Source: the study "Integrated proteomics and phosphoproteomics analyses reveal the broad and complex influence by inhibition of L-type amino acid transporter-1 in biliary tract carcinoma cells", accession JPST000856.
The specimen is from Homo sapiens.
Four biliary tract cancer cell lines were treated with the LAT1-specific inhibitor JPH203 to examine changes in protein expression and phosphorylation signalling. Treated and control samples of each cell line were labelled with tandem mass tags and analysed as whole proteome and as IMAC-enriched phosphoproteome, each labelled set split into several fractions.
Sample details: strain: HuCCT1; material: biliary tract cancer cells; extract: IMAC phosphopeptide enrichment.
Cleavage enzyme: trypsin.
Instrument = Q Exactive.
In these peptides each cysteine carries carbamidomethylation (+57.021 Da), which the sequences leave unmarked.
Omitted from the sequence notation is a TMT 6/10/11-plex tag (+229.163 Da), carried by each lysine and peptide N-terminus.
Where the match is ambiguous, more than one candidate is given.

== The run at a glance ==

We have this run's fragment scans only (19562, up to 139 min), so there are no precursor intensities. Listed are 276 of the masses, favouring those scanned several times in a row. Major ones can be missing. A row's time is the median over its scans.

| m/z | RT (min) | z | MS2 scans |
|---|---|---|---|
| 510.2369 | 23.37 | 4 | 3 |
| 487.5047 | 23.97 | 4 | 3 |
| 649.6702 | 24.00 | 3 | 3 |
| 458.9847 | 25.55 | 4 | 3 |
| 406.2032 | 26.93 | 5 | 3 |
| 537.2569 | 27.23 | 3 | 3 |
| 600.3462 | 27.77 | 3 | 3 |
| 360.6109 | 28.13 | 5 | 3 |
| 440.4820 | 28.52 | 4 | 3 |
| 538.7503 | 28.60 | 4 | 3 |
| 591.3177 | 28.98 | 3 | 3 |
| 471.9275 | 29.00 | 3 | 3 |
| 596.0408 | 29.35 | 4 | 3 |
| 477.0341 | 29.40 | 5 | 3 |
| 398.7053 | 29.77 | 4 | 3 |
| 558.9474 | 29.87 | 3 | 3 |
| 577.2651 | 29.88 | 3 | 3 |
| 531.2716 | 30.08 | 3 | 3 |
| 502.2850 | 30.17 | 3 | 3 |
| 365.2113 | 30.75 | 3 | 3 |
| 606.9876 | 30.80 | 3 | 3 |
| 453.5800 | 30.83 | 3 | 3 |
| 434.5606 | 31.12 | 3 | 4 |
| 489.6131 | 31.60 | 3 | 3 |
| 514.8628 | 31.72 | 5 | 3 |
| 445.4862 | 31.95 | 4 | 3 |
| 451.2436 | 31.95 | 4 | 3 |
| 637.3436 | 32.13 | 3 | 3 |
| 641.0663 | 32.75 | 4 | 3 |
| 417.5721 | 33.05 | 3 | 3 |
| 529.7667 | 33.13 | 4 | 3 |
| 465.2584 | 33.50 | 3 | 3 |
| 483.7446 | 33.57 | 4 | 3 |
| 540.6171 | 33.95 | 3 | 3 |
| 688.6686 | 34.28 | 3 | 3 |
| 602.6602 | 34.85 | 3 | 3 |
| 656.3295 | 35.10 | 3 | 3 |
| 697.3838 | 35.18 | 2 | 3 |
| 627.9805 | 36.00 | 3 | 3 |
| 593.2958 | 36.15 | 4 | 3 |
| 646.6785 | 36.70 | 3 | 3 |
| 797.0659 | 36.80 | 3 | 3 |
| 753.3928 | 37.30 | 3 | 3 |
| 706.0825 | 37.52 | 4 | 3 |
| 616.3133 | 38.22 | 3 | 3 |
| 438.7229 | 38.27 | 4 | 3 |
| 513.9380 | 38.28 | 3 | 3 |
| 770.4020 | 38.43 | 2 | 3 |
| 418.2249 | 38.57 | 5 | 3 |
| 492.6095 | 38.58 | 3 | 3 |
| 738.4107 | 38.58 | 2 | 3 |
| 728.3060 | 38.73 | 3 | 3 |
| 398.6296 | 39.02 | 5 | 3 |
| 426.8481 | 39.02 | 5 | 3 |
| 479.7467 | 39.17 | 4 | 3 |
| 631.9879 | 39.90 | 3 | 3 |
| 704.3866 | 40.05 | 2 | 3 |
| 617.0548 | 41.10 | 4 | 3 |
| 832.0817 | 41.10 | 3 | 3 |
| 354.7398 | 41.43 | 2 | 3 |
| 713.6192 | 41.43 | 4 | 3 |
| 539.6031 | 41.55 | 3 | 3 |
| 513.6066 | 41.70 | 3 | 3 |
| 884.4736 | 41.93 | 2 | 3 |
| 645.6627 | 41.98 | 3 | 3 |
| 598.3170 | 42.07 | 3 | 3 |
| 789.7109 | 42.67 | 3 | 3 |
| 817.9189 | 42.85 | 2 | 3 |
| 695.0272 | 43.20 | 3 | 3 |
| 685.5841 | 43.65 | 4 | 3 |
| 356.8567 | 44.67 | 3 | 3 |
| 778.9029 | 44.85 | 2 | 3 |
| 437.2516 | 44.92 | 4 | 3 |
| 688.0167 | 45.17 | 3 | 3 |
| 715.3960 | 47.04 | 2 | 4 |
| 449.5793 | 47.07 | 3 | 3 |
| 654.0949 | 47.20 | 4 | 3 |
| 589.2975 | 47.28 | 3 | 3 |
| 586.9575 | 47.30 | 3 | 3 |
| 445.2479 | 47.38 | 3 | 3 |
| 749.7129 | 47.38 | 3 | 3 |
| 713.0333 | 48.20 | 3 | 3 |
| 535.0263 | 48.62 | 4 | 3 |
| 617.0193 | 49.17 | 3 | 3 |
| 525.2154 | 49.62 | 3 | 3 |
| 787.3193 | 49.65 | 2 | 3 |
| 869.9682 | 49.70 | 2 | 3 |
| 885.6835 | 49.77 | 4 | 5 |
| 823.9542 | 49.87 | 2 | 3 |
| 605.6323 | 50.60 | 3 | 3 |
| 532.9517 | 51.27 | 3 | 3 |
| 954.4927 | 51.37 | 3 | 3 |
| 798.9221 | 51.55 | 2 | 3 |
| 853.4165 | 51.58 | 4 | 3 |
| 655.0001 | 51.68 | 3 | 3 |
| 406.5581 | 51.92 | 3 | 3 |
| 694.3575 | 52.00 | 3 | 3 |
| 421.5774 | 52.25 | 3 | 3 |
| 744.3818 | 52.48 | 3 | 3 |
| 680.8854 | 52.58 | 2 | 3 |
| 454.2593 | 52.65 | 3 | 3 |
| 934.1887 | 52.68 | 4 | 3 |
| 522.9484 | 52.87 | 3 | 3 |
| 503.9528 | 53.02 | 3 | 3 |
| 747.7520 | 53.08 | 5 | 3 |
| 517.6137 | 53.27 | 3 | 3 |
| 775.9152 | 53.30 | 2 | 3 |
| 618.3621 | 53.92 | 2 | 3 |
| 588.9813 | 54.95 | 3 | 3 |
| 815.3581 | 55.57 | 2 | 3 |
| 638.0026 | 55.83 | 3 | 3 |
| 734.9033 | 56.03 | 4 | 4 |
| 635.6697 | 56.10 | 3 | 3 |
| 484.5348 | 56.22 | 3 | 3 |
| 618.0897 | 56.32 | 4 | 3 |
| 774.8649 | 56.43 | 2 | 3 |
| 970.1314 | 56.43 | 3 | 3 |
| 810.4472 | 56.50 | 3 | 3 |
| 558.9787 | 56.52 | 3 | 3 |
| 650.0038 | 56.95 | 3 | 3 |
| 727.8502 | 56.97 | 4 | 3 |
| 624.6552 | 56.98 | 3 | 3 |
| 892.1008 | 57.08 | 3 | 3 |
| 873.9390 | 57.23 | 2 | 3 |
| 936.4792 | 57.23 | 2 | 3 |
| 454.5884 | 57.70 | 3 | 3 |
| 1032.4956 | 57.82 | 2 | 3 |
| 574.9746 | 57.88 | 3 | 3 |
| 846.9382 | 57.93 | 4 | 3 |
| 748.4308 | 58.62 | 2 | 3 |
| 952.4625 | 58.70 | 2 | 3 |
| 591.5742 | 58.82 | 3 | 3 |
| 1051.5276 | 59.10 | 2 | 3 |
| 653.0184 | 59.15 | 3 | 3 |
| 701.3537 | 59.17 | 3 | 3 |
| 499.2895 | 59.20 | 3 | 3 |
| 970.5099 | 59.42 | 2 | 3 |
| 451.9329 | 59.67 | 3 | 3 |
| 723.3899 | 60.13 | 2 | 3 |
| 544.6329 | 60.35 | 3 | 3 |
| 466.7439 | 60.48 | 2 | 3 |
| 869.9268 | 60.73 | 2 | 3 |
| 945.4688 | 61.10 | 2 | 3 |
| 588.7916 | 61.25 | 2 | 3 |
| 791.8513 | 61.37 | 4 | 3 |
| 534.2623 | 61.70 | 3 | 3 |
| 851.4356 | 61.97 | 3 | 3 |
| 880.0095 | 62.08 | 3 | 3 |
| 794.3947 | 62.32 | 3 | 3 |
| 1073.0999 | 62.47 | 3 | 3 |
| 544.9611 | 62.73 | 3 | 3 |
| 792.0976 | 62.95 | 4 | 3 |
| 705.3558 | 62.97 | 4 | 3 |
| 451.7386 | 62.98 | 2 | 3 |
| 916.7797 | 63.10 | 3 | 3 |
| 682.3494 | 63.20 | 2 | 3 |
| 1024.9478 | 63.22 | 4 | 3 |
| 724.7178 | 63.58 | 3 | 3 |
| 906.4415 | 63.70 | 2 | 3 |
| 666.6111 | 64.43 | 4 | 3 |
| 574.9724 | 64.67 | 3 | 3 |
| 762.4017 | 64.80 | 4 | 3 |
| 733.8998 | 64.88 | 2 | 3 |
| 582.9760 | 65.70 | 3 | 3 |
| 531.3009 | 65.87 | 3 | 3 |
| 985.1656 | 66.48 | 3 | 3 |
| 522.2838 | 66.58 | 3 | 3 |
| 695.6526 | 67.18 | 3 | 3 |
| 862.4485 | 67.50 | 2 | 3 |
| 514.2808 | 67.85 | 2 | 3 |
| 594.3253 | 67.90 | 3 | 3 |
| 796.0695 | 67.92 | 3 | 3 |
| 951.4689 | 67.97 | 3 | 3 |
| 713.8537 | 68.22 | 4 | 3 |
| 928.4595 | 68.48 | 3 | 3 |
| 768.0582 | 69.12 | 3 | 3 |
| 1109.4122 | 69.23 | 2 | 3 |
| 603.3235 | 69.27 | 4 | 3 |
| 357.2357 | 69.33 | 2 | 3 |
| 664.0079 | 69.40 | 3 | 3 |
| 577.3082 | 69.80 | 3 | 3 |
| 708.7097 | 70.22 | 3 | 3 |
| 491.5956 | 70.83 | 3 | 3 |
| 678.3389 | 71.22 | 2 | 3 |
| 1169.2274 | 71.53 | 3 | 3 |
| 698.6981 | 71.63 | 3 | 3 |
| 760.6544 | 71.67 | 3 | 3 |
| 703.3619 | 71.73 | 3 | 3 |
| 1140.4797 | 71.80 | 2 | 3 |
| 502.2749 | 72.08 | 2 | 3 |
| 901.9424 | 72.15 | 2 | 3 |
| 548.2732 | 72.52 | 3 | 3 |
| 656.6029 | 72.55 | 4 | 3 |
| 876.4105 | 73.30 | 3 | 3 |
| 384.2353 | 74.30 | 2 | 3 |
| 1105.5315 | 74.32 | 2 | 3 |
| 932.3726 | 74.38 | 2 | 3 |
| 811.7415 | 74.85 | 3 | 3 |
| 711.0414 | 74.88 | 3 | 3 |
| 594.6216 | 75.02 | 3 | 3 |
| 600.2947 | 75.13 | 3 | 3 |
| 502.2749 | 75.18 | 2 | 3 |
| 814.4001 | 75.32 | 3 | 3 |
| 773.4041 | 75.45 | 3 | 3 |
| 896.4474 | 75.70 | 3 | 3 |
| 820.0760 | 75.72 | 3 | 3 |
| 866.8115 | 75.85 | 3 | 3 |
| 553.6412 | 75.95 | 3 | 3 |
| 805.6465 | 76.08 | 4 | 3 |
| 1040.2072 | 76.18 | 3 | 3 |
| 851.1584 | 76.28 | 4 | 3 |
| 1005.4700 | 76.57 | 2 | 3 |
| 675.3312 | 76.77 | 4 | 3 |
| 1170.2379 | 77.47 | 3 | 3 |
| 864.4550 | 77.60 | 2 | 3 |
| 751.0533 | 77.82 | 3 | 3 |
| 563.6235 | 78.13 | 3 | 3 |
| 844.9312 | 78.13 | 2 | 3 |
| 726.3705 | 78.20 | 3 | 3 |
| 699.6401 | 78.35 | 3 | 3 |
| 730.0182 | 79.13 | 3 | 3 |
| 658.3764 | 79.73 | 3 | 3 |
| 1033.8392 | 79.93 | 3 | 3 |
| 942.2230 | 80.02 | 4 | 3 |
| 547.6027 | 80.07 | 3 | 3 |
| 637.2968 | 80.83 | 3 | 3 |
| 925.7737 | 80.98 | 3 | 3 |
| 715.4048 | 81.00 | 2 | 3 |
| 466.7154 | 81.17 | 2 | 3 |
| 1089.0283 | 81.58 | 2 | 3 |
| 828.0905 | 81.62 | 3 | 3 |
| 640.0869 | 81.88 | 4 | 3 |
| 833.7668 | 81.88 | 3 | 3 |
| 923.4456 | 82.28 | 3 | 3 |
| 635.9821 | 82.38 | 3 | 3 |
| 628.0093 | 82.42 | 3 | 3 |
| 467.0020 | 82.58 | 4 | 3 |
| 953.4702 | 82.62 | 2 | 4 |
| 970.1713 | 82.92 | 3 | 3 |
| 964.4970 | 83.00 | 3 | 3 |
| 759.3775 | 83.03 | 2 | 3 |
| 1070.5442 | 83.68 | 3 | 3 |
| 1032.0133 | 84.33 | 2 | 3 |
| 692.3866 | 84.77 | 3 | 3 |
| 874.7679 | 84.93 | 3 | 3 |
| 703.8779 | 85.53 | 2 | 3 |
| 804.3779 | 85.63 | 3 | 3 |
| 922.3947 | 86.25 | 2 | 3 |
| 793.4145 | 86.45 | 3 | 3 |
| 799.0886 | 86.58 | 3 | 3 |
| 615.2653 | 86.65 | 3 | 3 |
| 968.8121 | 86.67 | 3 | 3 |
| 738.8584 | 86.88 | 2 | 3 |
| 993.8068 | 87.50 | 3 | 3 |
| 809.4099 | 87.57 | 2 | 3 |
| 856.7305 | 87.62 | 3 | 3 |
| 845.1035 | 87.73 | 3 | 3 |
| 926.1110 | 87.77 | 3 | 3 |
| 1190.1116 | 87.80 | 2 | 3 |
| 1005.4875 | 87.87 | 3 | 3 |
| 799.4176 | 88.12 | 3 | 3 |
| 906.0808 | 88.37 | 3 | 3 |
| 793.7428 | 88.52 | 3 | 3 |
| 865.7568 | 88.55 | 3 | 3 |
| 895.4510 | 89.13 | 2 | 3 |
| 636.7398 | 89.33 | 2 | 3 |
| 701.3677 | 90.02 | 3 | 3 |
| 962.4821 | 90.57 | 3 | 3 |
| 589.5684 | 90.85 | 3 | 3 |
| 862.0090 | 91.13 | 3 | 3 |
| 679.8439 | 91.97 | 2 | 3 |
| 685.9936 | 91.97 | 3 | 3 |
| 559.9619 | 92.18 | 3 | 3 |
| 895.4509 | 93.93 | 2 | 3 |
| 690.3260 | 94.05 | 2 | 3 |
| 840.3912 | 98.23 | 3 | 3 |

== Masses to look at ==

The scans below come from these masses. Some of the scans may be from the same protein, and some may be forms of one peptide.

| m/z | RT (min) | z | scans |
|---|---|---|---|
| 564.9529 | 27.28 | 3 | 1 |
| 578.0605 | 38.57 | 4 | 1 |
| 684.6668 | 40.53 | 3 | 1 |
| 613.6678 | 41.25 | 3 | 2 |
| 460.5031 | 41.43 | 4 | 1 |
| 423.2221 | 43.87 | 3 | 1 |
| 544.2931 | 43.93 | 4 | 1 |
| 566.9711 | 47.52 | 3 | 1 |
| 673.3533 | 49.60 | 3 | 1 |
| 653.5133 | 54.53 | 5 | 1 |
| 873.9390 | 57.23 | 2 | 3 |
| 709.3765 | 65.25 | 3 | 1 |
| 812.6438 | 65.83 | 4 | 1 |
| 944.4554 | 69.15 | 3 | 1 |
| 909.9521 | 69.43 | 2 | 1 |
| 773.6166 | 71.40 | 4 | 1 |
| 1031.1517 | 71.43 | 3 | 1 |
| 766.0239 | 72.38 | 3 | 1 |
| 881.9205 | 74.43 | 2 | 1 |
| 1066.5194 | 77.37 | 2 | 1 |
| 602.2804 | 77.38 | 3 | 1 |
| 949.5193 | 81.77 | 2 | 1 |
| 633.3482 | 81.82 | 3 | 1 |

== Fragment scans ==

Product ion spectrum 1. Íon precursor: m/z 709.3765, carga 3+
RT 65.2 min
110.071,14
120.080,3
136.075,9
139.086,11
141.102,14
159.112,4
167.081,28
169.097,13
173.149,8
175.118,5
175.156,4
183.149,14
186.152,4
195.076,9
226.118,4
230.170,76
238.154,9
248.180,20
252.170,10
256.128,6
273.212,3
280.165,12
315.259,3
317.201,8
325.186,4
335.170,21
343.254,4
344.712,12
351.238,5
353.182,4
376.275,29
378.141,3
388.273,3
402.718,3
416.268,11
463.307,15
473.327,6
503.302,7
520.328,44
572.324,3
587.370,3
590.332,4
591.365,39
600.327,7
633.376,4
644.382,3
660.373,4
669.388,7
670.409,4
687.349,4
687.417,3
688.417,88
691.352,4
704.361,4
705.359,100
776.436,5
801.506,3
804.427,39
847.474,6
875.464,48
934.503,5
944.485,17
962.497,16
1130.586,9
Rank 1: SVSSN(deam)VAS(ph)VSPIPAGSK
Chance of being right: 90%
Source protein: Cytoplasmic dynein 1 light intermediate chain 1 (DYNC1LI1, Q9Y6G9)
Explained peaks: b5 = 705.359, y5 = 688.417, tag ion = 230.170, b7 = 875.464, y3 = 520.328, b6 = 804.427, y4 = 591.365, y1 = 376.275, b8-H3PO4 = 944.485, y2 = 463.307, internal PA-CO = 141.102, internal PA = 169.097, y5^2+ = 344.712, b2 = 416.268, b10-H3PO4 = 1130.586, b1 = 317.201, b3 = 503.302, a7 = 847.474, a6 = 776.436, b5-H2O = 687.349, b4 = 590.332, y5-H2O = 670.409, internal PAG = 226.118, a2 = 388.273, y6 = 801.506, b4-H2O = 572.324

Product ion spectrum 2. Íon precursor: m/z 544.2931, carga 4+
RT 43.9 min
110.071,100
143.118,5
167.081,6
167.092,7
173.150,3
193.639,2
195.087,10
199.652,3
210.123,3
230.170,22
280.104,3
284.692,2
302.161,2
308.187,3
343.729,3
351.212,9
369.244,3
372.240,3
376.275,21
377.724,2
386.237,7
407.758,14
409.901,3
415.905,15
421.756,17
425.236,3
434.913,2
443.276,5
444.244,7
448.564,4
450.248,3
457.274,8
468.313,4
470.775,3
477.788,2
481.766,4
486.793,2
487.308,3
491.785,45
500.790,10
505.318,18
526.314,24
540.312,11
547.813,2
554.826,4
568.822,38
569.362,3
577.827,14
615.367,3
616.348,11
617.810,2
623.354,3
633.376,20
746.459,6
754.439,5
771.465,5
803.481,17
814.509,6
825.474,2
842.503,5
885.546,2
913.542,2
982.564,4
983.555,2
Rank 1: RVTQGAAS(ph)PGHGIQEK
Chance of being right: 99%
Source protein: Sp110 nuclear body protein (SP110, Q9HB58)
Explained peaks: H immonium = 110.071, b8-H3PO4^2+ = 491.785, b10-H3PO4^2+ = 568.822, tag ion = 230.170, y1 = 376.275, y3 = 633.376, y2 = 505.318, y5 = 803.481, b6^2+ = 421.756, y3-NH3 = 616.348, b9-H3PO4^2+ = 540.312, internal GH = 195.087, b7^2+ = 457.274, b5^2+ = 386.237, internal GH-CO = 167.092, a6 = 814.509, y4 = 746.459, b5-NH3 = 754.439, b6 = 842.503, b5 = 771.465, b8-H3PO4 = 982.564, b2-NH3 = 468.313, y3-H2O = 615.367, b3-NH3 = 569.362, y2-H2O = 487.308, y6^2+ = 470.775, y3-H2O^2+ = 308.187, b7 = 913.542, b5-NH3^2+ = 377.724, b3-H2O^2+ = 284.692, b6-NH3 = 825.474, b1^2+ = 193.639, b10^2+ = 617.810, y8^2+ = 547.813, a7 = 885.546

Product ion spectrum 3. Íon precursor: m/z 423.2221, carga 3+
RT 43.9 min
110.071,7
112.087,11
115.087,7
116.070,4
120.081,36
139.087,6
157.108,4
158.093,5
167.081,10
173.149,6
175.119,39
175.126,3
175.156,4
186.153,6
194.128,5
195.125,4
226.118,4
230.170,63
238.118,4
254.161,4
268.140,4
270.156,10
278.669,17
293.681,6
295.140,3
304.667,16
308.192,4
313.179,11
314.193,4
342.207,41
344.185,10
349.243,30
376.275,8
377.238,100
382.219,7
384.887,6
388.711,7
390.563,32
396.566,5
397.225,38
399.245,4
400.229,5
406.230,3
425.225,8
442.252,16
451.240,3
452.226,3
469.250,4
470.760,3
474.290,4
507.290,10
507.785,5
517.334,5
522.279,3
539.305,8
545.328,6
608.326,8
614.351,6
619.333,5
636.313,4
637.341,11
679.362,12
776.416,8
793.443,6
Rank 1: FPAS(ph)PQRR
Chance of being right: 99%
Source protein: Cytoplasmic dynein 1 light intermediate chain 1 (DYNC1LI1, Q9Y6G9)
Explained peaks: b1 = 377.238, tag ion = 230.170, y1 = 175.119, y7-H3PO4^2+ = 397.225, F immonium = 120.081, precursor-H3PO4^3+ = 390.563, a1 = 349.243, y4^2+ = 278.669, y3-NH3 = 442.252, R-NH3 immonium = 112.087, y5-H3PO4^2+ = 313.179, y4-NH3^2+ = 270.156, y4-NH3 = 539.305, internal PQR = 382.219, y7-H3PO4 = 793.443, b3 = 545.328, b4-H3PO4 = 614.351, a3 = 517.334, y1-NH3 = 158.093, y1-H2O = 157.108, y2-NH3 = 314.193, internal PQ = 226.118, b2 = 474.290

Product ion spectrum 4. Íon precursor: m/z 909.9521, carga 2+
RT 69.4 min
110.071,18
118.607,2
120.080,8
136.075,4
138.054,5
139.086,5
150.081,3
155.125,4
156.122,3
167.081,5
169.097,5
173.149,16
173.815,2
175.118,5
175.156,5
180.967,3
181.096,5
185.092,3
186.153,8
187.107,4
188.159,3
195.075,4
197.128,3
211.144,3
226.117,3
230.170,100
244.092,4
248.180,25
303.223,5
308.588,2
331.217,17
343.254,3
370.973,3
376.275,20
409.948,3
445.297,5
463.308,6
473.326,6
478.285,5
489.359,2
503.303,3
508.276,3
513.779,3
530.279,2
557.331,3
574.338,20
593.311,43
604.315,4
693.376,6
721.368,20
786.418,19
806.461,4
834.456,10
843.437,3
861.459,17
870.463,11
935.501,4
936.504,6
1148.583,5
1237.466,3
Rank 1: TFDQLTPDES(ph)K
Chance of being right: 98%
Source protein: Reticulocalbin-1 (RCN1, Q15293)
Explained peaks: tag ion = 230.170, b3 = 593.311, y1 = 376.275, y3-H3PO4 = 574.338, b4 = 721.368, y5-H3PO4 = 786.418, b1 = 331.217, b5 = 834.456, F immonium = 120.080, a4 = 693.376, a1 = 303.223, b2 = 478.285, y2-H3PO4 = 445.297, b6 = 935.501, a5 = 806.461

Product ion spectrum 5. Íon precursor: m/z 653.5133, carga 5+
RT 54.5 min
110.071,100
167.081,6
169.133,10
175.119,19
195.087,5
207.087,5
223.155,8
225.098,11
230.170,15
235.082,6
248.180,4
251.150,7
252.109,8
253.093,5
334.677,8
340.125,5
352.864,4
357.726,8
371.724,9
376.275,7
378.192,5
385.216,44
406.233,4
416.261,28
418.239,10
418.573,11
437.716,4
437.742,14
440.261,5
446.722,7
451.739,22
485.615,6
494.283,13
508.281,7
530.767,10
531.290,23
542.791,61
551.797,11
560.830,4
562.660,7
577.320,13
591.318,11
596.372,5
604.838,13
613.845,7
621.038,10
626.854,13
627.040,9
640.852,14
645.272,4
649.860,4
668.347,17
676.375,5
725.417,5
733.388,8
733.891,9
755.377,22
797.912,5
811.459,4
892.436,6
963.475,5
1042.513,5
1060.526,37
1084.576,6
Rank 1: RLNECIS(ph)PVANEM(ox)NHLPAHSHDLQR
Chance of being right: 99%
Source protein: Nuclear autoantigen Sp-100 (SP100, P23497)
Explained peaks: H immonium = 110.071, b7-H3PO4^2+ = 542.791, y9 = 1060.526, y3 = 416.261, y4 = 531.290, y6 = 755.377, b5^2+ = 451.739, y1 = 175.119, y5 = 668.347, tag ion = 230.170, b9-H3PO4^2+ = 640.852, b8-H3PO4^2+ = 591.318, internal HS = 225.098, y9^2+ = 530.767, b11-H3PO4^2+ iso1 = 733.891, b4^2+ = 371.724, internal NH = 252.109, internal HL-CO = 223.155, b11-H3PO4^2+ = 733.388, y5^2+ = 334.677, y7^2+ = 446.722, b6^2+ = 508.281, internal HL = 251.150, b7-H3PO4 = 1084.576, y7 = 892.436, internal HD = 253.093, internal HS-H2O = 207.087, b10-H3PO4^2+ = 676.375, y8 = 963.475, b3-NH3 = 596.372, b4-NH3 = 725.417, y6^2+ = 378.192, y9-H2O = 1042.513, internal SHD = 340.125, b12-H3PO4^2+ = 797.912, internal PAHSHD = 645.272, y7-H2O^2+ = 437.716

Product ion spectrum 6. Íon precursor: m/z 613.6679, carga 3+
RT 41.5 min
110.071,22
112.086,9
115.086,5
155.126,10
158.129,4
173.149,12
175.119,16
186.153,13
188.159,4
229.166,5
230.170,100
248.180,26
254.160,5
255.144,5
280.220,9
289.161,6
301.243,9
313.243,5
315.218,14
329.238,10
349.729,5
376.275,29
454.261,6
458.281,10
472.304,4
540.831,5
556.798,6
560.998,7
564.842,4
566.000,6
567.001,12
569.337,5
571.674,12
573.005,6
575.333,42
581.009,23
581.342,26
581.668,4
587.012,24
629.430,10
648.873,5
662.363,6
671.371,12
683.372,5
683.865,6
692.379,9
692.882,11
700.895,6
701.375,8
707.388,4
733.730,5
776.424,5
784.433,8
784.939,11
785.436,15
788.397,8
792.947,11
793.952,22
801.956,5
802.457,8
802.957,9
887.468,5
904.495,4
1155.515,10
Rank 1: VEENSVRS(ph)PRK
Chance of being right: 99%
Source protein: PHD finger protein 3 (PHF3, Q92576)
Explained peaks: tag ion = 230.170, y1 = 376.275, precursor-H3PO4^3+ iso1 = 581.342, precursor-H3PO4^3+ = 581.009, y3^2+ = 315.218, b1 = 329.238, y3 = 629.430, b2 = 458.281, R-NH3 immonium = 112.086, a1 = 301.243, b5 = 788.397, b8-H3PO4^2+ = 556.798, y4-H3PO4^2+ = 349.729, b10-H3PO4^2+ = 683.372, b6 = 887.468

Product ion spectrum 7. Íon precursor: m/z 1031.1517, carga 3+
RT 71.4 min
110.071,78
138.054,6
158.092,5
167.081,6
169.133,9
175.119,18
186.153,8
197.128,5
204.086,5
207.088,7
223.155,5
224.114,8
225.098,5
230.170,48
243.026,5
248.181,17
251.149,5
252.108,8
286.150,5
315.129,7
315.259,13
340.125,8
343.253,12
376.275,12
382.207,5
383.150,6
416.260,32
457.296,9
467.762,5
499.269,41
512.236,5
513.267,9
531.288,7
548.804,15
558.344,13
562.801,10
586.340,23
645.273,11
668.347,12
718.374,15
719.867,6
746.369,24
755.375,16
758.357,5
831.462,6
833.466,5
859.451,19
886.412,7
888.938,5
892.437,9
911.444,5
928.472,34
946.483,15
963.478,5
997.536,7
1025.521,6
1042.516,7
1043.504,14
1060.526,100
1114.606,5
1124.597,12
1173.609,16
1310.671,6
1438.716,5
Against scan 5, the neutral mass is about 172.10 Da lighter. Shared peaks include scan 5's y1, y3, y4, y5, y6, y7, y8 and y9.
Rank 1: LNECIS(ph)PVANEMNHLPAHSHDLQR
Chance of being right: 99%
Source protein: Nuclear autoantigen Sp-100 (SP100, P23497)
Explained peaks: y9 = 1060.526, H immonium = 110.071, tag ion = 230.170, b6-H3PO4 = 928.472, y3 = 416.260, b4 = 746.369, b3 = 586.340, b5 = 859.451, y1 = 175.119, y10 = 1173.609, y6 = 755.375, a4 = 718.374, y9-NH3 = 1043.504, a3 = 558.344, a1 = 315.259, b8-H3PO4 = 1124.597, b1 = 343.253, y5 = 668.347, internal PAHSHD = 645.273, internal PV-CO = 169.133, y7 = 892.437, b2 = 457.296, internal SHD = 340.125, internal NH = 252.108, internal NH-CO = 224.114, internal ANE = 315.129, y9-H2O = 1042.516, y4 = 531.288, internal HS-H2O = 207.088, a5 = 831.462, b7-H3PO4 = 1025.521, y11 = 1310.671, internal MNH = 383.150, y8 = 963.478, internal HS = 225.098, internal HL-CO = 223.155, internal PV = 197.128, y2-NH3 = 286.150, internal HL = 251.149, b11-H3PO4 = 1438.716, internal PVAN = 382.207, y1-NH3 = 158.092

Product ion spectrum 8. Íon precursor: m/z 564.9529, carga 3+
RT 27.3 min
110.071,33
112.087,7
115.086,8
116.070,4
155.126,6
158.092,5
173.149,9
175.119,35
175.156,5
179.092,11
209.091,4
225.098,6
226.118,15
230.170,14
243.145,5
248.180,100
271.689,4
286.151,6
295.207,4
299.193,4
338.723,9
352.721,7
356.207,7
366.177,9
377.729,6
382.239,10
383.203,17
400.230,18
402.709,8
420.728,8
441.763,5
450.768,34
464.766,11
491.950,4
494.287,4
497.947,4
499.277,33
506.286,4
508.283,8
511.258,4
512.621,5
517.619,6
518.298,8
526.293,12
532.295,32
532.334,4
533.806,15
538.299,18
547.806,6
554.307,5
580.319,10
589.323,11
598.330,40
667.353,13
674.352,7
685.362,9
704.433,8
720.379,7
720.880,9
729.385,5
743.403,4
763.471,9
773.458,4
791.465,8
Rank 1: unknown

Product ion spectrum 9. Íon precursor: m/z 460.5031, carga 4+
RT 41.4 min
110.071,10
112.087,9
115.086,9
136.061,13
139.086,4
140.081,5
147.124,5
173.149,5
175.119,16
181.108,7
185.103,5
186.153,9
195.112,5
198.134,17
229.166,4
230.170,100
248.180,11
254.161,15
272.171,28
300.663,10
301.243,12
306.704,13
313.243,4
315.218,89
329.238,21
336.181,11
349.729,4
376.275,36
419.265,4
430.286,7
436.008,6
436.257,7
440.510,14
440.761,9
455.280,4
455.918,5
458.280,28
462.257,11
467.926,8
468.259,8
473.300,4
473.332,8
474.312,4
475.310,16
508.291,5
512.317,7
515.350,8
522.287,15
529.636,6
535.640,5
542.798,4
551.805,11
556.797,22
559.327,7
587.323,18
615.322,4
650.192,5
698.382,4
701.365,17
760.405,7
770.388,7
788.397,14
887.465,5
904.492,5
Same neutral mass as scan 6, in a different charge state and at about the same time. Recurring here: scan 6's b1, b2, b5, b6, y1 and y3^2+.
Rank 1: VEENSVRS(ph)PRK
Chance of being right: 99%
Source protein: PHD finger protein 3 (PHF3, Q92576)
Explained peaks: tag ion = 230.170, y3^2+ = 315.218, y1 = 376.275, b2 = 458.280, b8-H3PO4^2+ = 556.797, b1 = 329.238, b3 = 587.323, b4 = 701.365, b7^2+ = 522.287, internal PR = 254.161, b5 = 788.397, y3-NH3^2+ = 306.704, a1 = 301.243, R-NH3 immonium = 112.087, y5-NH3^2+ = 468.259, y2-NH3 = 515.350, a2 = 430.286, a3 = 559.327, a5 = 760.405, b5-H2O = 770.388, precursor-H3PO4^4+ iso1 = 436.257, precursor-H3PO4^4+ = 436.008, b6 = 887.465, y4-H3PO4^2+ = 349.729

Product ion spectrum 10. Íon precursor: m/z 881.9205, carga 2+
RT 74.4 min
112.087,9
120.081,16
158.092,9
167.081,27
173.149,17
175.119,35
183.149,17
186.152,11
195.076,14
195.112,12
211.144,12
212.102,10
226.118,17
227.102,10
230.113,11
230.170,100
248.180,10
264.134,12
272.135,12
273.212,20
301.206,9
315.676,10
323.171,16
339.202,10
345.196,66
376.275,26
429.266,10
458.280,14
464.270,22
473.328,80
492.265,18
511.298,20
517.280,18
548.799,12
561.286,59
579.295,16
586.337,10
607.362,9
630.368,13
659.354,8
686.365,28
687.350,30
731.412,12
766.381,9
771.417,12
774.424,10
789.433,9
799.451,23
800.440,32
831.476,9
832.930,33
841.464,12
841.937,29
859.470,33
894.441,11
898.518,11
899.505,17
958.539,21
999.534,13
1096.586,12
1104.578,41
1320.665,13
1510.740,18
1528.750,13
Rank 1: DFS(ph)PLQTQTFNR
Chance of being right: 99%
Source protein: Rho GTPase-activating protein 11A (ARHGAP11A, Q6P4F7)
Explained peaks: tag ion = 230.170, b1 = 345.196, b3-H3PO4 = 561.286, y9 = 1104.578, y1 = 175.119, precursor-H3PO4^2+ = 832.930, a2 = 464.270, b2 = 492.265, F immonium = 120.081, y11-H3PO4 = 1320.665, y2-NH3 = 272.135, b5-H3PO4 = 771.417, y7 = 894.441, internal PLQ = 339.202, R-NH3 immonium = 112.087, y1-NH3 = 158.092, y6 = 766.381

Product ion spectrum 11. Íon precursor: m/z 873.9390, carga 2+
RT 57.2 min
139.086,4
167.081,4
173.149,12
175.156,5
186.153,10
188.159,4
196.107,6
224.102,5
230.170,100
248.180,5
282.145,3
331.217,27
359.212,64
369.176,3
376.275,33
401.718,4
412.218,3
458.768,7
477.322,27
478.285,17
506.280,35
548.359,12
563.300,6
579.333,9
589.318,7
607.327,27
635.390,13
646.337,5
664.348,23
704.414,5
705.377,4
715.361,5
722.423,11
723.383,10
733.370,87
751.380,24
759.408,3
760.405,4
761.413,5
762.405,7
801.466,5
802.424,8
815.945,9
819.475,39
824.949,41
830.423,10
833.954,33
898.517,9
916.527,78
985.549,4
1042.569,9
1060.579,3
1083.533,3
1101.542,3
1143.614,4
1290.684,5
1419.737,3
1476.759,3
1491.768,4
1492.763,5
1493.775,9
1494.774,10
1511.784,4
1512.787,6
Rank 1: EFTGS(ph)PPSSATK
Chance of being right: 99%
Source protein: TBC1 domain family member 5 (TBC1D5, Q92609)
Explained peaks: tag ion = 230.170, b5-H3PO4 = 733.370, y7 = 916.527, b1 = 359.212, precursor-H3PO4^2+ = 824.949, y6 = 819.475, b2 = 506.280, y1 = 376.275, y2 = 477.322, a1 = 331.217, b3 = 607.327, b4 = 664.348, a2 = 478.285, y4 = 635.390, y3 = 548.359, y5 = 722.423, b6-H3PO4 = 830.423, y7-H2O = 898.517, y9-H3PO4 = 1042.569, a3 = 579.333, b3-H2O = 589.318, y7^2+ = 458.768, b4-H2O = 646.337, y11-H3PO4 = 1290.684, y6-H2O = 801.466, y5-H2O = 704.414, y8-H3PO4 = 985.549, y10-H3PO4 = 1143.614, internal PPS = 282.145, internal PPSS = 369.176, b9-H3PO4 = 1101.542, y8 = 1083.533

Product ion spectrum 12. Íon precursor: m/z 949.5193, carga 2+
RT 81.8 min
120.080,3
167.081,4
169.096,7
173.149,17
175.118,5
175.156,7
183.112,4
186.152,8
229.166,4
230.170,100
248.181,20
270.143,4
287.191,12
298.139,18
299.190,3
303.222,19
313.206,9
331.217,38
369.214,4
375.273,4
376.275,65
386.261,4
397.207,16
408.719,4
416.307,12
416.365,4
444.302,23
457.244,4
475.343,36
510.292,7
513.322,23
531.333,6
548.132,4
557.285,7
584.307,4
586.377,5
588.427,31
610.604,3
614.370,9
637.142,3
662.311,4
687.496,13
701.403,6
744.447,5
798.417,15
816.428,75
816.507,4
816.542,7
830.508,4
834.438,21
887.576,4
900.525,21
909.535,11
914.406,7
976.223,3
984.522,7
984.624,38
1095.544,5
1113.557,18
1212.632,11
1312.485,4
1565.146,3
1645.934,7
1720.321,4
Rank 1: TIST(ph)SDPAEVLVK
Chance of being right: 50%
Alternatives: TISTS(ph)DPAEVLVK (45%); TIS(ph)TSDPAEVLVK (5%)
Source protein: Protein LYRIC (MTDH, Q86UE4)
Explained peaks under the best match: tag ion = 230.170, b6-H3PO4 = 816.428, y1 = 376.275, y7 = 984.624, b1 = 331.217, y2 = 475.343, y3 = 588.427, b3-H2O = 513.322, b2 = 444.302, precursor-H3PO4^2+ = 900.525, a1 = 303.222, b9-H3PO4 = 1113.557, internal PAE = 298.139, internal PAEV = 397.207, y4 = 687.496, a2 = 416.307, b10-H3PO4 = 1212.632, b4-H3PO4 = 614.370, internal PA = 169.096, b6 = 914.406, y5 = 816.542, internal PAEVL = 510.292, b8-H3PO4 = 984.522, b3 = 531.333, b5-H3PO4 = 701.403, y6 = 887.576

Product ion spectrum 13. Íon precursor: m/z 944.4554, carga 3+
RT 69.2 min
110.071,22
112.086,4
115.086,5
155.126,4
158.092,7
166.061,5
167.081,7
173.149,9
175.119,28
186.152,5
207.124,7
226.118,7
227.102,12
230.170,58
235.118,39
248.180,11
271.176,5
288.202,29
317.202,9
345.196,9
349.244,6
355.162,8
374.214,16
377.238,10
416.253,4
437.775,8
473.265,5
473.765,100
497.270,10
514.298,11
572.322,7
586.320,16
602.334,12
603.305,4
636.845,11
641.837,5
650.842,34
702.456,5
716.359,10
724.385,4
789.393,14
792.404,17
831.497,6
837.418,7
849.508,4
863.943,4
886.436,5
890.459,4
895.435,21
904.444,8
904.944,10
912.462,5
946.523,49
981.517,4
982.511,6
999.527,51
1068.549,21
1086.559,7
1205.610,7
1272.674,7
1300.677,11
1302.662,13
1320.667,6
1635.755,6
Rank 1: DKEDPQEMPHS(ph)PLGSMPEIR
Chance of being right: 99%
Source protein: Sp110 nuclear body protein (SP110, Q9HB58)
Explained peaks: b4^2+ = 473.765, tag ion = 230.170, y9 = 999.527, b4 = 946.523, internal PH = 235.118, b7^2+ = 650.842, y2 = 288.202, y1 = 175.119, H immonium = 110.071, y10-H3PO4 = 1068.549, b6^2+ = 586.320, y7 = 789.393, y12-H3PO4 = 1302.662, internal KED = 602.334, internal PE = 227.102, y4 = 514.298, b7 = 1300.677, y4-NH3 = 497.270, b8^2+ = 716.359, b1 = 345.196, a1 = 317.202, internal PQE = 355.162, internal PH-CO = 207.124, y11-H3PO4 = 1205.610, y1-NH3 = 158.092, internal PQ = 226.118, a7 = 1272.674, y9-NH3 = 982.511, b3 = 831.497, y2-NH3 = 271.176, b7-H2O^2+ = 641.837, b2 = 702.456, y11-H3PO4^2+ = 603.305, b3^2+ = 416.253, R-NH3 immonium = 112.086, y9-H2O = 981.517

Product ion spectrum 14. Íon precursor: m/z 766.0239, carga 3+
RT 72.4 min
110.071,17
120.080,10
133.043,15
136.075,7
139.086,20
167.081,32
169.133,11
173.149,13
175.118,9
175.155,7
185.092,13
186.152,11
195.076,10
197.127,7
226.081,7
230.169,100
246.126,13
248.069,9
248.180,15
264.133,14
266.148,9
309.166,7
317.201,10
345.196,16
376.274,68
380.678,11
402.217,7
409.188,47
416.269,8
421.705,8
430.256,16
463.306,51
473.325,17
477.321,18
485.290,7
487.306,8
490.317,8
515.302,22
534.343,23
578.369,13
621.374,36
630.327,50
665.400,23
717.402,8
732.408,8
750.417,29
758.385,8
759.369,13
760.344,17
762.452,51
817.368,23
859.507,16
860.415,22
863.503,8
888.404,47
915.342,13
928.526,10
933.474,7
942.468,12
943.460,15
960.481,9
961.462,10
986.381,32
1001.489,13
Rank 1: SVS(ph)CDGALSSCIESASK
Chance of being right: 99%
Source protein: Rho GTPase-activating protein 11A (ARHGAP11A, Q6P4F7)
Explained peaks: tag ion = 230.169, y1 = 376.274, y2 = 463.306, b7-H3PO4 = 888.404, y4 = 621.374, b7 = 986.381, y5 = 750.417, y3 = 534.343, b6-H3PO4 = 817.368, precursor-NH3^3+ = 760.344, C(cam) immonium = 133.043, b8-H3PO4 = 1001.489, b6 = 915.342, b1 = 317.201, y5-H2O = 732.408, b2 = 416.269, y6 = 863.503, b3-H3PO4 = 485.290

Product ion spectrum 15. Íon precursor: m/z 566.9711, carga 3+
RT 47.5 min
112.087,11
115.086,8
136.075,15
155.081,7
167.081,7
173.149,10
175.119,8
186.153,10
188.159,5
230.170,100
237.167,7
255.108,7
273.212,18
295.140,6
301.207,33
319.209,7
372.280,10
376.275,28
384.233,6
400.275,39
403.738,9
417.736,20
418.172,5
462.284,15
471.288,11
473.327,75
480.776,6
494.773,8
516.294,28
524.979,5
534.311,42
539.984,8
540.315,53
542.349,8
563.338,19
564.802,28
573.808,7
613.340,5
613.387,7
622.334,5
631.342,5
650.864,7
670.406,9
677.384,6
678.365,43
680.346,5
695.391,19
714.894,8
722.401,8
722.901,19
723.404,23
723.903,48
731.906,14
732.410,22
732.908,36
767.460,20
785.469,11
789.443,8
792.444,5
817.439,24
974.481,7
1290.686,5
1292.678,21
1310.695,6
Rank 1: AVYDRPGAS(ph)PK
Chance of being right: 99%
Source protein: Nuclear pore complex protein Nup160 (NUP160, Q12769)
Explained peaks: tag ion = 230.170, y2 = 473.327, b4 = 678.365, precursor-H3PO4^3+ = 534.311, b2 = 400.275, b1 = 301.207, b9-H3PO4^2+ = 564.802, y1 = 376.275, b5-NH3 = 817.439, b5^2+ = 417.736, y6-H3PO4 = 767.460, b3 = 563.338, a1 = 273.212, Y immonium = 136.075, y7-H3PO4^2+ = 462.284, R-NH3 immonium = 112.087, a2 = 372.280, y5-H3PO4 = 670.406, y3-H3PO4 = 542.349, b7^2+ = 494.773, internal PG = 155.081, y4-H3PO4 = 613.387, y10-H3PO4^2+ = 650.864, y2^2+ = 237.167, y6-H3PO4^2+ = 384.233

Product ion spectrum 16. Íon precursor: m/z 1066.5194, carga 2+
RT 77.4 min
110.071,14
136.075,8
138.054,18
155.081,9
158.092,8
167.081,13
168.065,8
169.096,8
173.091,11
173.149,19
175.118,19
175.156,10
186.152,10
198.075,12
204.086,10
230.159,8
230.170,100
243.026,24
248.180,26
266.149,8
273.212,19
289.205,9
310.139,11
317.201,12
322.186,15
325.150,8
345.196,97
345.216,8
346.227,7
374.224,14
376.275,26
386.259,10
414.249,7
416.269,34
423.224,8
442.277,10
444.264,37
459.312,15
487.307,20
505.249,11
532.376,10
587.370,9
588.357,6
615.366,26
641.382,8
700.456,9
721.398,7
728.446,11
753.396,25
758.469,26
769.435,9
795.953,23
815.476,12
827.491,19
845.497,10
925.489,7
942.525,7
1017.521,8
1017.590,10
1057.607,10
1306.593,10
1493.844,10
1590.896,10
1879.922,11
Rank 1: SGLQLSLEQGTGENS(ph)FR
Chance of being right: 95%
Source protein: Nuclear autoantigen Sp-100 (SP100, P23497)
Explained peaks: tag ion = 230.170, b4 = 615.366, b3 = 487.307, y1 = 175.118, y2 = 322.186, a3 = 459.312, b2 = 374.224, b6 = 815.476, b1 = 317.201, y4-H3PO4 = 505.249, b5 = 728.446, b8 = 1057.607, y12-H3PO4 = 1306.593, a4 = 587.370, a5 = 700.456, a1 = 289.205, precursor-H3PO4^2+ = 1017.521, y1-NH3 = 158.092, a2 = 346.227

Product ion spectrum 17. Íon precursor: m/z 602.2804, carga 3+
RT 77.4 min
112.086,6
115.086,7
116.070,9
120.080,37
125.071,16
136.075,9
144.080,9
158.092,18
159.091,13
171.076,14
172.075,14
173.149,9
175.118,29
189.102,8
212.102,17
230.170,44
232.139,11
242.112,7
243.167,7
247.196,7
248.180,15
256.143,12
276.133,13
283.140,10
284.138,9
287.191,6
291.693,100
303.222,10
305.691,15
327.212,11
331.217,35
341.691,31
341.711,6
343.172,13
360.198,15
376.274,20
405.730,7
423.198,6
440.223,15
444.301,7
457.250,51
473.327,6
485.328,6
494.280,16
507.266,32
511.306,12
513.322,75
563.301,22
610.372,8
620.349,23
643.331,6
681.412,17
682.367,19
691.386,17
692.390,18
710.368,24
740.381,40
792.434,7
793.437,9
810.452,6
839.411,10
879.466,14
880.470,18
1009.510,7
Rank 1: TYS(ph)FEQPWPNAR
Chance of being right: 90%
Explained peaks: y4 = 457.250, tag ion = 230.170, y6 = 740.381, F immonium = 120.080, b1 = 331.217, y1 = 175.118, b4-H3PO4 = 710.368, b3-H3PO4 = 563.301, y1-NH3 = 158.092, b2 = 494.280, y4-NH3 = 440.223, y3 = 360.198, y3-NH3 = 343.172, W immonium = 159.091, b5-H3PO4 = 839.411, a1 = 303.222, internal PNA = 283.140, Y immonium = 136.075, y5 = 643.331, R-NH3 immonium = 112.086

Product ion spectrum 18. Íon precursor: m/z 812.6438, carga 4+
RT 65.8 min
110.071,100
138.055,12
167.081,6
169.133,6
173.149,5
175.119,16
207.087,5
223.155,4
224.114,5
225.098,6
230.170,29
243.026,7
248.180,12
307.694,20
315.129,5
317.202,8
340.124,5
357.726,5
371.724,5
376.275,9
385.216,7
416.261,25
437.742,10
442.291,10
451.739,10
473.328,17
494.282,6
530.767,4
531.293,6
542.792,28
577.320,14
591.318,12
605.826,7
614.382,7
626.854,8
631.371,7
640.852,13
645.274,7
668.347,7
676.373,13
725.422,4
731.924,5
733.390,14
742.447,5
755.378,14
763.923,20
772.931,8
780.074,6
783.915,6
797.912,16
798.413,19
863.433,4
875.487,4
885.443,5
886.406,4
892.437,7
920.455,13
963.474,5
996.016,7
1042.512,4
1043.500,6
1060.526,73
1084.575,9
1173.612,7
Against scan 5, this peptide measures about 15.98 Da lighter. Shared peaks include that scan's y3, y4, y5, y6, y7, y8, y9 and y9^2+.
Rank 1: RLNECIS(ph)PVANEMNHLPAHSHDLQR
Chance of being right: 99%
Source protein: Nuclear autoantigen Sp-100 (SP100, P23497)
Explained peaks: H immonium = 110.071, y9 = 1060.526, tag ion = 230.170, b7-H3PO4^2+ = 542.792, y3 = 416.261, b12-H3PO4^2+ iso1 = 798.413, b12-H3PO4^2+ = 797.912, y1 = 175.119, b11-H3PO4^2+ = 733.390, y6 = 755.378, b10-H3PO4^2+ = 676.373, b9-H3PO4^2+ = 640.852, b14-H3PO4^2+ = 920.455, b8-H3PO4^2+ = 591.318, b5^2+ = 451.739, b7-H3PO4 = 1084.575, y7 = 892.437, internal PAHSHD = 645.274, y10 = 1173.612, y5 = 668.347, internal HS = 225.098, y9-NH3 = 1043.500, y4 = 531.293, y8 = 963.474, b4 = 742.447, internal HS-H2O = 207.087, internal SHD = 340.124, b4^2+ = 371.724, b5-NH3 = 885.443, internal ANE = 315.129, y9^2+ = 530.767, y9-H2O = 1042.512, b13-H3PO4^2+ = 863.433

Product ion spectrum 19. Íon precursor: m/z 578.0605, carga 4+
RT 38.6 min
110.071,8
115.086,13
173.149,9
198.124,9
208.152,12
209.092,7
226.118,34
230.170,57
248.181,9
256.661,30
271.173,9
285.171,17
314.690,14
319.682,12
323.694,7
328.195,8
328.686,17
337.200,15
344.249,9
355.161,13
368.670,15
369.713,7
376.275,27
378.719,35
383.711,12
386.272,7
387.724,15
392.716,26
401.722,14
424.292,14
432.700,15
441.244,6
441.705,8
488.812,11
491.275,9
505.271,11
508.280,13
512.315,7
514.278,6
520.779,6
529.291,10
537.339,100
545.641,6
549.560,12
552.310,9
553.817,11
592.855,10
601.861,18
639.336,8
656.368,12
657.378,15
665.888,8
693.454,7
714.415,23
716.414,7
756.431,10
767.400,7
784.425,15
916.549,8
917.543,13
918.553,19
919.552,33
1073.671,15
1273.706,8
Rank 1: RGS(ph)GSQPQEPENKK
Chance of being right: 98%
Source protein: Nuclear autoantigen Sp-100 (SP100, P23497)
Explained peaks: y5^2+ = 537.339, tag ion = 230.170, internal QP = 226.118, b3-H3PO4^2+ = 256.661, y1 = 376.275, b6-H3PO4^2+ = 392.716, y8^2+ = 714.415, y6^2+ = 601.861, b5-H3PO4^2+ = 328.686, b4-H3PO4^2+ = 285.171, b6-H3PO4 = 784.425, b6-H2O^2+ = 432.700, y7-NH3^2+ = 657.378, b5-H2O^2+ = 368.670, y5 = 1073.671, y3^2+ = 424.292, internal PQE = 355.161, b5-H3PO4 = 656.368, y4^2+ = 488.812, b8-H3PO4^2+ = 505.271, y6-H2O^2+ = 592.855, internal QP-CO = 198.124, y7^2+ = 665.888, b6^2+ = 441.705, b3-H3PO4 = 512.315, b1 = 386.272, b7-H3PO4^2+ = 441.244

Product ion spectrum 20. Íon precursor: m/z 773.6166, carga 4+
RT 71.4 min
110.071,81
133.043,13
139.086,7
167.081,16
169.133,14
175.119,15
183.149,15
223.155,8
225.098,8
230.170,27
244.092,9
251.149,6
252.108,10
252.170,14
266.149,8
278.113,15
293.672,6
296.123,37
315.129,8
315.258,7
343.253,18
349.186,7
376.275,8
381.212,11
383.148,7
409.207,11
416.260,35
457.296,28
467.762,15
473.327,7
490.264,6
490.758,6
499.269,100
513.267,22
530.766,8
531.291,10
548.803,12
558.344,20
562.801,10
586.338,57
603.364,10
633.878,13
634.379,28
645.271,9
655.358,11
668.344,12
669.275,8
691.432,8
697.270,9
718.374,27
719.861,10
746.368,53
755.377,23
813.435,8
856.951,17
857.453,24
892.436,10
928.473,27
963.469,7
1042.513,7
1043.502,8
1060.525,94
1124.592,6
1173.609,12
Same neutral mass as scan 7, in a different charge state and at about the same time. The peaks in common include scan 7's y3, y4, y5, y6, y7, y8, y9 and y10.
Rank 1: LNECIS(ph)PVANEMNHLPAHSHDLQR
Chance of being right: 99%
Source protein: Nuclear autoantigen Sp-100 (SP100, P23497)
Explained peaks: y9 = 1060.525, H immonium = 110.071, b3 = 586.338, b4 = 746.368, y3 = 416.260, b2 = 457.296, b6-H3PO4 = 928.473, a4 = 718.374, tag ion = 230.170, y6 = 755.377, a3 = 558.344, b1 = 343.253, y1 = 175.119, C(cam) immonium = 133.043, y5 = 668.344, y10 = 1173.609, internal NH = 252.108, y7 = 892.436, y4 = 531.291, internal PAHSHD = 645.271, internal NE = 244.092, y9-NH3 = 1043.502, y9^2+ = 530.766, internal HS = 225.098, y4^2+ = 266.149, internal ANE = 315.129, internal HL-CO = 223.155, a1 = 315.258, internal MNH = 383.148, y9-H2O = 1042.513, y8 = 963.469, b8-H3PO4 = 1124.592, internal HL = 251.149

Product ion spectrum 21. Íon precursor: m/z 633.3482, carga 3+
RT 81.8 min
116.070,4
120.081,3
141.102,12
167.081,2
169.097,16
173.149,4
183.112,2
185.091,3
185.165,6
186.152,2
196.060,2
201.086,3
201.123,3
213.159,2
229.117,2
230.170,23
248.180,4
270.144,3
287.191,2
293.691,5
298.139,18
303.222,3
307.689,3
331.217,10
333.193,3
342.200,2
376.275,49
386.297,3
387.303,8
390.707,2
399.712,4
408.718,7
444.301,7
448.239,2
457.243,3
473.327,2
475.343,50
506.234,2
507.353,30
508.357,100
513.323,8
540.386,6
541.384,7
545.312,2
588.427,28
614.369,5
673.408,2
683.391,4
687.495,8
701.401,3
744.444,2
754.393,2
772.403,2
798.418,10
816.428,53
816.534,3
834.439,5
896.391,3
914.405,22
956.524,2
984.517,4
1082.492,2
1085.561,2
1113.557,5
Rank 1: TIS(ph)TSDPAEVLVK
Chance of being right: 85%
Alternatives: TIST(ph)SDPAEVLVK (15%)
Source protein: Protein LYRIC (MTDH, Q86UE4)
Explained peaks under the best match: b6-H3PO4 = 816.428, y2 = 475.343, y1 = 376.275, y3 = 588.427, tag ion = 230.170, b6 = 914.405, internal PAE = 298.139, internal PA = 169.097, internal PA-CO = 141.102, b1 = 331.217, b3-H3PO4 = 513.323, y4 = 687.495, b2 = 444.301, internal VL-CO = 185.165, b9-H3PO4 = 1113.557, b4-H3PO4 = 614.369, b8-H3PO4 = 984.517, b5-H3PO4 = 701.401, internal EV-CO = 201.123, a1 = 303.222, internal AE = 201.086, b6-H2O = 896.391, y5 = 816.534, internal EVL = 342.200, internal EV = 229.117, internal VL = 213.159, b8 = 1082.492

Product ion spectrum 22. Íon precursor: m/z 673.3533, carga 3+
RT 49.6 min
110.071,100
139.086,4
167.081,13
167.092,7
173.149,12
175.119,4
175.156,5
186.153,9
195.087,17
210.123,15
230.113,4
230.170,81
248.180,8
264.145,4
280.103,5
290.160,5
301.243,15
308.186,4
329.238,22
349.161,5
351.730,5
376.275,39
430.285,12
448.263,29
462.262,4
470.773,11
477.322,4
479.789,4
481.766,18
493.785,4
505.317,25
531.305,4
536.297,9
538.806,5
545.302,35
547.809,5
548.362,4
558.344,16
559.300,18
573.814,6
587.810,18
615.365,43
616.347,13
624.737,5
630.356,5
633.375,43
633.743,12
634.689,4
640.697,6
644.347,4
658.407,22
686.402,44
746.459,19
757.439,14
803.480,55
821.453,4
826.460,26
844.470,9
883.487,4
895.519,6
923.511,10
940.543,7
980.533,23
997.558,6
Against scan 2, this peptide measures about 156.11 Da lighter. Recurring here: that scan's y1, y2, y3, y4, y5, y6^2+ and y8^2+. Shifted by that mass: that scan's b5 to 615.365 (b4 here), b6 to 686.402 (b5 here), b7 to 757.439 (b6 here).
Rank 1: VTQGAAS(ph)PGHGIQEK
Chance of being right: 99%
Source protein: Sp110 nuclear body protein (SP110, Q9HB58)
Explained peaks: H immonium = 110.071, tag ion = 230.170, y5 = 803.480, b5 = 686.402, b4 = 615.365, y3 = 633.375, y1 = 376.275, b7-H3PO4 = 826.460, y2 = 505.317, b9-H3PO4 = 980.533, b1 = 329.238, a5 = 658.407, y4 = 746.459, b10-H3PO4^2+ = 559.300, b11-H3PO4^2+ = 587.810, internal GH = 195.087, b3 = 558.344, a1 = 301.243, b6 = 757.439, y3-NH3 = 616.347, b2 = 430.285, y6^2+ = 470.773, b8-H3PO4 = 923.511, y6 = 940.543, internal GH-CO = 167.092, precursor-H3PO4^3+ = 640.697, y7 = 997.558, internal PGHG = 349.161, y8^2+ = 547.809, y8-H2O^2+ = 538.806, y6-NH3^2+ = 462.262, internal TQ = 230.113, y3-H2O^2+ = 308.186, b12-H3PO4^2+ = 644.347

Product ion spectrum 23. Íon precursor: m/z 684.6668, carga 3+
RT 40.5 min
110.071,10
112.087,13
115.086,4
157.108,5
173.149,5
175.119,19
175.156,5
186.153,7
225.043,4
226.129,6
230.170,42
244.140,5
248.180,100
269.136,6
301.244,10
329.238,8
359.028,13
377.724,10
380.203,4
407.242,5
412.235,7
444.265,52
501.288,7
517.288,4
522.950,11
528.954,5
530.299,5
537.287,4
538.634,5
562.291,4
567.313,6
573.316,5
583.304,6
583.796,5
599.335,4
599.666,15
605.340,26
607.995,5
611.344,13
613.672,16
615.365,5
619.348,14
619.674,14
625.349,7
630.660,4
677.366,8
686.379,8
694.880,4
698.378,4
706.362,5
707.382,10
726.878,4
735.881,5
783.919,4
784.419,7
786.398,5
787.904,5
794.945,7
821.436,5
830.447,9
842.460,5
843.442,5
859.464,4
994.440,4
Rank 1: unknown

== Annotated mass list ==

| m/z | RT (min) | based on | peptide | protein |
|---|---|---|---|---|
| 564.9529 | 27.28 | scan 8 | unknown | - |
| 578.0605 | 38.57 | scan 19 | RGS(ph)GSQPQEPENKK | SP100 |
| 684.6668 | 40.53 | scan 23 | unknown | - |
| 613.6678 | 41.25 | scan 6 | VEENSVRS(ph)PRK | PHF3 |
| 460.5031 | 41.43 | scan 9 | VEENSVRS(ph)PRK | PHF3 |
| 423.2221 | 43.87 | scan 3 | FPAS(ph)PQRR | DYNC1LI1 |
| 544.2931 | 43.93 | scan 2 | RVTQGAAS(ph)PGHGIQEK | SP110 |
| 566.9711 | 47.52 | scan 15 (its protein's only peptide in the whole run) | AVYDRPGAS(ph)PK | NUP160 (rests on one peptide) |
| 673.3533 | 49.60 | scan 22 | VTQGAAS(ph)PGHGIQEK | SP110 |
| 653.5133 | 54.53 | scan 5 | RLNECIS(ph)PVANEM(ox)NHLPAHSHDLQR | SP100 |
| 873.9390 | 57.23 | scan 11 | EFTGS(ph)PPSSATK | TBC1D5 |
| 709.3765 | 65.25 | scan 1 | SVSSN(deam)VAS(ph)VSPIPAGSK | DYNC1LI1 |
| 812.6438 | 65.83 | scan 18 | RLNECIS(ph)PVANEMNHLPAHSHDLQR | SP100 |
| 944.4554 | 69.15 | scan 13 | DKEDPQEMPHS(ph)PLGSMPEIR | SP110 |
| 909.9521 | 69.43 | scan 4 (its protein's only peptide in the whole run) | TFDQLTPDES(ph)K | RCN1 (rests on one peptide) |
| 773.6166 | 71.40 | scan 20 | LNECIS(ph)PVANEMNHLPAHSHDLQR | SP100 |
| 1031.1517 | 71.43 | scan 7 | LNECIS(ph)PVANEMNHLPAHSHDLQR | SP100 |
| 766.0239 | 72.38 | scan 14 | SVS(ph)CDGALSSCIESASK | ARHGAP11A |
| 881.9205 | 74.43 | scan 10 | DFS(ph)PLQTQTFNR | ARHGAP11A |
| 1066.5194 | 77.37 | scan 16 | SGLQLSLEQGTGENS(ph)FR | SP100 |
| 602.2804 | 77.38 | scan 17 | TYS(ph)FEQPWPNAR | - |
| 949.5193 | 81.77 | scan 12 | TIST(ph)SDPAEVLVK (site uncertain) | MTDH |
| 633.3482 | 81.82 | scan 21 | TIS(ph)TSDPAEVLVK (site uncertain) | MTDH |

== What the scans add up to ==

- Scans 1 and 3: 2 peptides of Cytoplasmic dynein 1 light intermediate chain 1 (DYNC1LI1, Q9Y6G9). These scans cover residues 204-211 and 412-428 of its 523 residues.
- Scans 2, 13 and 22: 3 peptides of Sp110 nuclear body protein (SP110, Q9HB58). These scans cover residues 234-253 and 373-388 of its 689 residues.
- Scans 5, 7, 16, 18, 19 and 20: 4 peptides of Nuclear autoantigen Sp-100 (SP100, P23497). These scans cover residues 12-36, 166-182 and 474-487 of its 879 residues.
- Scans 10 and 14: 2 peptides of Rho GTPase-activating protein 11A (ARHGAP11A, Q6P4F7). These scans cover residues 673-684 and 873-889 of its 1023 residues.